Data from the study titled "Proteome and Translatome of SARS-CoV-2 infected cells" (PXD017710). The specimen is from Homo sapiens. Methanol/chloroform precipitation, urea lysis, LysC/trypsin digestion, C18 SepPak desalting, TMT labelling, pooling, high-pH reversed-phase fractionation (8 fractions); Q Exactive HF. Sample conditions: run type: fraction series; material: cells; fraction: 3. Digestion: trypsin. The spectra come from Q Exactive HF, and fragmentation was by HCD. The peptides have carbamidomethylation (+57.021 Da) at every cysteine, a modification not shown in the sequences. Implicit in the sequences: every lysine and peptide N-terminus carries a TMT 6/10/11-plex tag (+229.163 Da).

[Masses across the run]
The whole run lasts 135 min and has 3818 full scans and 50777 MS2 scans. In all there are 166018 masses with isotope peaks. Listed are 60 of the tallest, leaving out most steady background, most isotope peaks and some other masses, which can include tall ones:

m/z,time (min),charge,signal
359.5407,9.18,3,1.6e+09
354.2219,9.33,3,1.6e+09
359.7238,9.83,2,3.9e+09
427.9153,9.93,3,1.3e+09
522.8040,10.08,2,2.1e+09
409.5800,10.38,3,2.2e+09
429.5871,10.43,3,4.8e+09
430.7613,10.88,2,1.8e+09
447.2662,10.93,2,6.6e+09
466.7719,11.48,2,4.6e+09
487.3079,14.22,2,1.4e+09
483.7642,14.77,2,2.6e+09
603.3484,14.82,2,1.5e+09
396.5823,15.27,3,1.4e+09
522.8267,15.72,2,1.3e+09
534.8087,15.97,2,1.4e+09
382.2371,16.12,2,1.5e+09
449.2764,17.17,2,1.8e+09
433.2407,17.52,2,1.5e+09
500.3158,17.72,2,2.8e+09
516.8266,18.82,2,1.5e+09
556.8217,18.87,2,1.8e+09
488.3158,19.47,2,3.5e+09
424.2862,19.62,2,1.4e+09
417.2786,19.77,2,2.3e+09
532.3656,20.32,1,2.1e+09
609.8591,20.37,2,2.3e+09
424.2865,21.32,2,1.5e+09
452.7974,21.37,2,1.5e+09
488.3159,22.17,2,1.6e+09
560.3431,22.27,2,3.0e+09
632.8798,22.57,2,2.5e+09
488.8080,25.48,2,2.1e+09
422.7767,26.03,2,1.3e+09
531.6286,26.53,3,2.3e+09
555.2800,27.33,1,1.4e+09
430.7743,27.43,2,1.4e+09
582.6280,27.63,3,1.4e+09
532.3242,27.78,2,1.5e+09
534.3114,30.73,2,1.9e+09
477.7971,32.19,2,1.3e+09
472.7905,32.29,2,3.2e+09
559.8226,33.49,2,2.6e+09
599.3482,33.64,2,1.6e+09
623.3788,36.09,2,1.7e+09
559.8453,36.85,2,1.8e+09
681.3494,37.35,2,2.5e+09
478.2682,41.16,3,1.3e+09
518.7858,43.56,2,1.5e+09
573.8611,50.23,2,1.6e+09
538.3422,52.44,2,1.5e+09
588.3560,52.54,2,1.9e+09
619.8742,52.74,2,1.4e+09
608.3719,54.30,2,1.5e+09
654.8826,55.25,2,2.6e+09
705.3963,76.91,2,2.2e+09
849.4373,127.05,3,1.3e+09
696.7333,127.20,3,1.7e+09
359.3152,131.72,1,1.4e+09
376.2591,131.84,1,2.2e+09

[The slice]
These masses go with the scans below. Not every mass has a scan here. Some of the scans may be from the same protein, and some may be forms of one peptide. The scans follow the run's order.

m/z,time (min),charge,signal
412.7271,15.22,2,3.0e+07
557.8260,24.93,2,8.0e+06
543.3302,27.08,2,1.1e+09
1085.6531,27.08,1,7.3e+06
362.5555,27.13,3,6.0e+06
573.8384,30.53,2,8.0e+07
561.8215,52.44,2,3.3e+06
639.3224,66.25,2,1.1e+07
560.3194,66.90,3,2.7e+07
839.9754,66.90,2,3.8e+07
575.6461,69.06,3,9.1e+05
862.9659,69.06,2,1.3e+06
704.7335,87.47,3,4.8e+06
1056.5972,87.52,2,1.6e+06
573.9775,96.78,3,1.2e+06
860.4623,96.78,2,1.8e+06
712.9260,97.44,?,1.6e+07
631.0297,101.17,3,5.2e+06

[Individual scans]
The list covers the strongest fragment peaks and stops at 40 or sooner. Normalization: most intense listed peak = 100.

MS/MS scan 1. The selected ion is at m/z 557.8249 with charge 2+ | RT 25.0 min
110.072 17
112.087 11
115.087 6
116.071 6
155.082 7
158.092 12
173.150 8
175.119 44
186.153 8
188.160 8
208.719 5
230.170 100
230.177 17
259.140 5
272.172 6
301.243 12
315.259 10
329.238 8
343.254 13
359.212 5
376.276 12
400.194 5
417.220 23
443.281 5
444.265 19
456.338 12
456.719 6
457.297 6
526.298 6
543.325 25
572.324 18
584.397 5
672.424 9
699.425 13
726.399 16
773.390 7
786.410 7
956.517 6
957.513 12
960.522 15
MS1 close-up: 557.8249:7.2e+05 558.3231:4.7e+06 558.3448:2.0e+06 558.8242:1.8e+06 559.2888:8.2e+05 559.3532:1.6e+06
What each peak is:
175.12 → y1
543.33 → y5
786.41 → y8
329.24 → b1
443.28 → b3
572.32 → b4
726.40 → b6
158.09 → y1-NH3
259.14 → y2-NH3
526.30 → y5-NH3
301.24 → a1
112.09 → R-NH3 immonium
230.17 → tag ion
Possible peptides:
  VGGEPGITR: secure

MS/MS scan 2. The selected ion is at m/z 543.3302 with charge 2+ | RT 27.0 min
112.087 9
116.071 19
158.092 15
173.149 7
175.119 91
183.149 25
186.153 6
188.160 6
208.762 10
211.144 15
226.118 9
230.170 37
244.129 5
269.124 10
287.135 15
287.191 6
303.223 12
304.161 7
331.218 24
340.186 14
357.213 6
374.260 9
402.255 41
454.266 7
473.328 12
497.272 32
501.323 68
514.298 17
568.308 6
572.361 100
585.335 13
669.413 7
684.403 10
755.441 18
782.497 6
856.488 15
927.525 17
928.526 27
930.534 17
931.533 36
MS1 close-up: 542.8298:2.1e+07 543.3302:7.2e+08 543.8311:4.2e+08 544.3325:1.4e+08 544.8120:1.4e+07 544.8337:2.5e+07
What each peak is:
175.12 → y1
304.16 → y2
514.30 → y4
585.34 → y5
684.40 → y6
755.44 → y7
331.22 → b1
402.26 → b2
501.32 → b3
572.36 → b4
669.41 → b5
782.50 → b6
158.09 → y1-NH3
287.14 → y2-NH3
497.27 → y4-NH3
568.31 → y5-NH3
303.22 → a1
374.26 → a2
473.33 → a3
183.15 → internal-PI-CO
211.14 → internal-PI
340.19 → internal-PIE
112.09 → R-NH3 immonium
230.17 → tag ion
Possible peptides:
  TAVAPIER: secure

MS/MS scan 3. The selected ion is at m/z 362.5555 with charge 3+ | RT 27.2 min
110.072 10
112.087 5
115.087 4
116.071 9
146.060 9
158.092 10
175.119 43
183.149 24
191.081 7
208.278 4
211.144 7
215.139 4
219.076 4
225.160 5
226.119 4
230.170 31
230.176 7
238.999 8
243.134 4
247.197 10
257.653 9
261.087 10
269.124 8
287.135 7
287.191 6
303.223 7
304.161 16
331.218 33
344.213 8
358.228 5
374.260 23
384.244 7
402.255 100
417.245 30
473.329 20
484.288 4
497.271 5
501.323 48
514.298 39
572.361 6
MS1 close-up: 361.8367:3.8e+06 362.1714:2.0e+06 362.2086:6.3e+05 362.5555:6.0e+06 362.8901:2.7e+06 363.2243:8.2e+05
Same neutral mass as scan 2, in a different charge state and at about the same time. Shared peaks include scan 2's b1, b2, b3, b4, y1, y2 and y4.
What each peak is:
175.12 → y1
304.16 → y2
417.25 → y3
514.30 → y4
257.65 → y4(2+)
331.22 → b1
402.26 → b2
501.32 → b3
572.36 → b4
158.09 → y1-NH3
287.14 → y2-NH3
497.27 → y4-NH3
384.24 → b2-H2O
303.22 → a1
374.26 → a2
473.33 → a3
183.15 → internal-PI-CO
211.14 → internal-PI
215.14 → internal-IE-CO
243.13 → internal-IE
112.09 → R-NH3 immonium
230.17 → tag ion
Possible peptides:
  TAVAPIER: secure

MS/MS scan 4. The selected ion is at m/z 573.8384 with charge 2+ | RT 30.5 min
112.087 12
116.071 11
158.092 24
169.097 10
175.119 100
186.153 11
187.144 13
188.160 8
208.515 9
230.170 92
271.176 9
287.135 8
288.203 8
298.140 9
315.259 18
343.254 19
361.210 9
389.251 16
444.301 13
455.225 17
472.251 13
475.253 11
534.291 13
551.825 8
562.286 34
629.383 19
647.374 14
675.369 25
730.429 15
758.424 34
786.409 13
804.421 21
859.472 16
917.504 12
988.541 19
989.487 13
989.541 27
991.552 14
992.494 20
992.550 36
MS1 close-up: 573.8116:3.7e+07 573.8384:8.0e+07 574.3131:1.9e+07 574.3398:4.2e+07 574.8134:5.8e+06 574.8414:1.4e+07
What each peak is:
175.12 → y1
288.20 → y2
389.25 → y3
804.42 → y7
343.25 → b1
444.30 → b2
629.38 → b4
758.42 → b5
859.47 → b6
158.09 → y1-NH3
271.18 → y2-NH3
786.41 → y7-H2O
315.26 → a1
730.43 → a5
287.14 → internal-TQG
112.09 → R-NH3 immonium
230.17 → tag ion
Possible peptides:
  LTQGETLR: secure

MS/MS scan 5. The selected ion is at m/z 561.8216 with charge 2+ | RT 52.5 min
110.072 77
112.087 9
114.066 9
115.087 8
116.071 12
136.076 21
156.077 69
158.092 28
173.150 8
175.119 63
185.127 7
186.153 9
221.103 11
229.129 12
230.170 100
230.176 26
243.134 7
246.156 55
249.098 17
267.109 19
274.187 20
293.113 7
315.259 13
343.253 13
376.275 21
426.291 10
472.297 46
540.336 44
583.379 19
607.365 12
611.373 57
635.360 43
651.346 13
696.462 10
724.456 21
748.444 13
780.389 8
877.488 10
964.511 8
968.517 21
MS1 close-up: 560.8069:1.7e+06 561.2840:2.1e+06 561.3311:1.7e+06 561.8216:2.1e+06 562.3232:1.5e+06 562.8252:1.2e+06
What each peak is:
175.12 → y1
246.16 → y2
651.35 → y5
780.39 → y6
343.25 → b1
472.30 → b2
635.36 → b3
748.44 → b4
877.49 → b5
158.09 → y1-NH3
229.13 → y2-NH3
315.26 → a1
607.37 → a3
112.09 → R-NH3 immonium
136.08 → Y immonium
230.17 → tag ion
Possible peptides:
  IEYIEAR: secure

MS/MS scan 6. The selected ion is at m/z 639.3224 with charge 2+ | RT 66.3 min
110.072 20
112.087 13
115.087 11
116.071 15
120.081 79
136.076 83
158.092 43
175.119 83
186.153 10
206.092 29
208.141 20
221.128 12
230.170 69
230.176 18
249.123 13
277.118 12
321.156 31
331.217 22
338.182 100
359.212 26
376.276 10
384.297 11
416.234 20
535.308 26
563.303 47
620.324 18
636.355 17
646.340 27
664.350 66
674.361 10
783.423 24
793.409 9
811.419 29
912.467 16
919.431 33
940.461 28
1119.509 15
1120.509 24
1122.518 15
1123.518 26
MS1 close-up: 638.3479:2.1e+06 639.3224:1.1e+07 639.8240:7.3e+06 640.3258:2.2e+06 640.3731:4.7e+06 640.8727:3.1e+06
What each peak is:
175.12 → y1
338.18 → y2
919.43 → y7
359.21 → b1
416.23 → b2
563.30 → b3
664.35 → b4
811.42 → b5
940.46 → b6
158.09 → y1-NH3
321.16 → y2-NH3
646.34 → b4-H2O
793.41 → b5-H2O
331.22 → a1
535.31 → a3
636.36 → a4
783.42 → a5
912.47 → a6
221.13 → internal-FT-CO
249.12 → internal-FT
277.12 → internal-FE
112.09 → R-NH3 immonium
120.08 → F immonium
136.08 → Y immonium
230.17 → tag ion
Possible peptides:
  EGFTFEYR: secure

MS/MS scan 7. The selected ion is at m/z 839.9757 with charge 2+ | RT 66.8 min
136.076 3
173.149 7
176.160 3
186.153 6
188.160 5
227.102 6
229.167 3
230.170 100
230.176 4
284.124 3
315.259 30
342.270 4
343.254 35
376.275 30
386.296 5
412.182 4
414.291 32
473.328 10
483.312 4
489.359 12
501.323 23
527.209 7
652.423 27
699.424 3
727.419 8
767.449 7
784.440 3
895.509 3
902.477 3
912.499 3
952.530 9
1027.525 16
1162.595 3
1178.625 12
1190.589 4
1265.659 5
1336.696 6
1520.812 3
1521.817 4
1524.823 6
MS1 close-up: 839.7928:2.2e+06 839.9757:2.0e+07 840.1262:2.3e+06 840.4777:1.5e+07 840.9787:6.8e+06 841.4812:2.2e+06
What each peak is:
376.28 → y1
489.36 → y2
652.42 → y3
767.45 → y4
895.51 → y5
952.53 → y6
1178.63 → y8
1265.66 → y9
1336.70 → y10
343.25 → b1
414.29 → b2
501.32 → b3
727.42 → b5
784.44 → b6
912.50 → b7
1027.53 → b8
1190.59 → b9
483.31 → b3-H2O
315.26 → a1
386.30 → a2
473.33 → a3
699.42 → a5
1162.60 → a9
227.10 → internal-PE
284.12 → internal-PEG
412.18 → internal-PEGQ
527.21 → internal-PEGQD
136.08 → Y immonium
230.17 → tag ion
Possible peptides:
  IASPEGQDYLK: secure

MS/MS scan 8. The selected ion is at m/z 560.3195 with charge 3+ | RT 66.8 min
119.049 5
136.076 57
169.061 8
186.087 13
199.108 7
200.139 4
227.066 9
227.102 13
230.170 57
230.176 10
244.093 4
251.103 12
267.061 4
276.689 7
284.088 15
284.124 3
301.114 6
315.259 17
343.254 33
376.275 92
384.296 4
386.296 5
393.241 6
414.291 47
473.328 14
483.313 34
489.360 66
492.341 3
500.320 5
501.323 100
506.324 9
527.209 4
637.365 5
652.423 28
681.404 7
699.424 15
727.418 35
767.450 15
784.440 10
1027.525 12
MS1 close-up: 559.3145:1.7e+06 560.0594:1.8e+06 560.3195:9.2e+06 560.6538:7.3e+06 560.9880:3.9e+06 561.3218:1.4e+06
Same neutral mass as scan 7, at another charge and at about the same time. Recurring here: scan 7's b3, b5, b6, b8, y1, y2, y3 and y4.
What each peak is:
376.28 → y1
489.36 → y2
652.42 → y3
767.45 → y4
343.25 → b1
414.29 → b2
501.32 → b3
727.42 → b5
784.44 → b6
1027.53 → b8
483.31 → b3-H2O
315.26 → a1
386.30 → a2
473.33 → a3
699.42 → a5
186.09 → internal-GQ
199.11 → internal-PE-CO
227.10 → internal-PE
244.09 → internal-QD
284.12 → internal-PEG
301.11 → internal-GQD
527.21 → internal-PEGQD
136.08 → Y immonium
230.17 → tag ion
Possible peptides:
  IASPEGQDYLK: secure

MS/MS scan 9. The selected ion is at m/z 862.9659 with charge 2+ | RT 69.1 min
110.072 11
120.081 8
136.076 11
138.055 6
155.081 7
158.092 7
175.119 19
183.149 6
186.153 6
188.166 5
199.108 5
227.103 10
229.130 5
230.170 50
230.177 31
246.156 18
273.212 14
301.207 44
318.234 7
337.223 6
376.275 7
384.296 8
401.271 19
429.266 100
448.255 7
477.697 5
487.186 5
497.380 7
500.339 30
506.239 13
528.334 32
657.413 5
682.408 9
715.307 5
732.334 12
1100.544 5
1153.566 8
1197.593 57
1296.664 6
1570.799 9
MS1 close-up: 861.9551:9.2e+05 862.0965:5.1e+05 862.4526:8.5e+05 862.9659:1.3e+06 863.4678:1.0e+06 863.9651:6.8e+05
What each peak is:
175.12 → y1
246.16 → y2
506.24 → y4
732.33 → y6
1100.54 → y10
1197.59 → y11
1296.66 → y12
301.21 → b1
429.27 → b2
528.33 → b3
682.41 → b5
158.09 → y1-NH3
229.13 → y2-NH3
715.31 → y6-NH3
273.21 → a1
401.27 → a2
500.34 → a3
155.08 → internal-PG
199.11 → internal-TP
227.10 → internal-PE
487.19 → internal-PEME
230.17 → tag ion
Possible peptides:
  AQVPGPLTPEMEAR: secure

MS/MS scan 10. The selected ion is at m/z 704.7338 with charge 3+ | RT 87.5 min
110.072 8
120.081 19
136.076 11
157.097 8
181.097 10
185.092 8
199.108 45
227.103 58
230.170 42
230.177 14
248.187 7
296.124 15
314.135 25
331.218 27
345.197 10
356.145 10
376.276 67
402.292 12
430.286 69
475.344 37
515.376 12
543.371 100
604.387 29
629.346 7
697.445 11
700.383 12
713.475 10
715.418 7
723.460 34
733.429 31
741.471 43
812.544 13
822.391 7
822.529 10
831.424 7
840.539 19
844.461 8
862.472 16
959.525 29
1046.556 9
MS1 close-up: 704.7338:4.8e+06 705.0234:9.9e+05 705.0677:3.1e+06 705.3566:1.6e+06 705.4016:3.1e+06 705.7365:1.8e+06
What each peak is:
376.28 → y1
475.34 → y2
604.39 → y3
733.43 → y4
862.47 → y5
959.53 → y6
1046.56 → y7
331.22 → b1
430.29 → b2
543.37 → b3
741.47 → b5
840.54 → b6
715.42 → y4-H2O
844.46 → y5-H2O
723.46 → b5-H2O
822.53 → b6-H2O
402.29 → a2
515.38 → a3
713.48 → a5
812.54 → a6
157.10 → internal-SP-CO
181.10 → internal-PT-H2O
185.09 → internal-SP
199.11 → internal-PT
227.10 → internal-PE
296.12 → internal-PES-H2O
314.14 → internal-PES
356.15 → internal-PEE
230.17 → tag ion
Possible peptides:
  TVLPTVPESPEEEVK: secure

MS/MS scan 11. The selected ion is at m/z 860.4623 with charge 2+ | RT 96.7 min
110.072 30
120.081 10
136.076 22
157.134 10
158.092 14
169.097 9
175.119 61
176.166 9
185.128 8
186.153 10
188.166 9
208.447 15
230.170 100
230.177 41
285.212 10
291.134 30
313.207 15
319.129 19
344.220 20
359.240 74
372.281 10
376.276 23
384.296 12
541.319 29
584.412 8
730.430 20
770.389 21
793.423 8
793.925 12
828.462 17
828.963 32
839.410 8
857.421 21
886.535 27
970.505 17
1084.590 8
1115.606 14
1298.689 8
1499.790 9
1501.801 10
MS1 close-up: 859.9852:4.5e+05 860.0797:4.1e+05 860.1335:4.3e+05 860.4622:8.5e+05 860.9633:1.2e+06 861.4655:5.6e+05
What each peak is:
175.12 → y1
359.24 → y3
886.54 → y8
1115.61 → y10
158.09 → y1-NH3
541.32 → b3-CH4SO
770.39 → b5-CH4SO
857.42 → b6-CH4SO
970.51 → b7-CH4SO
828.46 → p-CH4SO(2+)
230.17 → tag ion
828.96 → p-CH4SO(2+)+i
Possible peptides:
  M(ox)LDNDSILVDAIR: probable

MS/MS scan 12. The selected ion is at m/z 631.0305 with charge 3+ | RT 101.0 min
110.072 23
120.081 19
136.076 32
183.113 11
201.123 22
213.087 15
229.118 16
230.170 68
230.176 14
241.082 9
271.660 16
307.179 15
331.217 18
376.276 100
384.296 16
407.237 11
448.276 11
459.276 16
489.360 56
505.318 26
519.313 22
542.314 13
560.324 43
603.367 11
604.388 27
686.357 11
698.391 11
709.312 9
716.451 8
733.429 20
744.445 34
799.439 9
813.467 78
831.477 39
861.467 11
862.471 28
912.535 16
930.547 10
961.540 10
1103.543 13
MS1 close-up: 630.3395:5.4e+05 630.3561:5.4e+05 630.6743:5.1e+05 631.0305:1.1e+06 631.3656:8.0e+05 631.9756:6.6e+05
What each peak is:
376.28 → y1
489.36 → y2
604.39 → y3
733.43 → y4
862.47 → y5
961.54 → y6
331.22 → b1
459.28 → b2
560.32 → b3
744.45 → b5
831.48 → b6
930.55 → b7
542.31 → b3-H2O
813.47 → b6-H2O
912.54 → b7-H2O
716.45 → a5
183.11 → internal-IS-H2O
201.12 → internal-IS
229.12 → internal-VE
230.17 → tag ion
Possible peptides:
  TQTAISVVEEDLK: secure

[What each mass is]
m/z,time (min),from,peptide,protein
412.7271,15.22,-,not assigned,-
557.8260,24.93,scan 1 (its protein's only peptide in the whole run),VGGEPGITR,MTG1 (rests on one peptide)
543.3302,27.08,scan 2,TAVAPIER,SLC25A5 (or a close relative)
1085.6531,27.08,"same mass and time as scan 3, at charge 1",TAVAPIER,SLC25A5 (or a close relative)
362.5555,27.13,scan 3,TAVAPIER,SLC25A5 (or a close relative)
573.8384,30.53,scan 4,LTQGETLR,DHCR24
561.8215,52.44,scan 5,IEYIEAR,BRK1
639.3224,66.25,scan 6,EGFTFEYR,CNOT3
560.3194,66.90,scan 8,IASPEGQDYLK,RTCB
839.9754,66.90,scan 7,IASPEGQDYLK,RTCB
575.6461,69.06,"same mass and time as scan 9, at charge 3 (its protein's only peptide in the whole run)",AQVPGPLTPEMEAR,ANKZF1 (rests on one peptide)
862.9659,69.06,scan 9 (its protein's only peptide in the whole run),AQVPGPLTPEMEAR,ANKZF1 (rests on one peptide)
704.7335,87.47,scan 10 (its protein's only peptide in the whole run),TVLPTVPESPEEEVK,ZC3H11A (rests on one peptide)
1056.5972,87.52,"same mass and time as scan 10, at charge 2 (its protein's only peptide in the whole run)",TVLPTVPESPEEEVK,ZC3H11A (rests on one peptide)
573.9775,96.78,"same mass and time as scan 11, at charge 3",M(ox)LDNDSILVDAIR,CNOT3
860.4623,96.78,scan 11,M(ox)LDNDSILVDAIR,CNOT3
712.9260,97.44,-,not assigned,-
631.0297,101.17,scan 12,TQTAISVVEEDLK,MIA3

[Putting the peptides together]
- Scans 6 and 11: 2 peptides of CCR4-NOT transcription complex subunit 3 (CNOT3, O75175). These scans cover residues 189-201 and 738-745 of its 753 residues.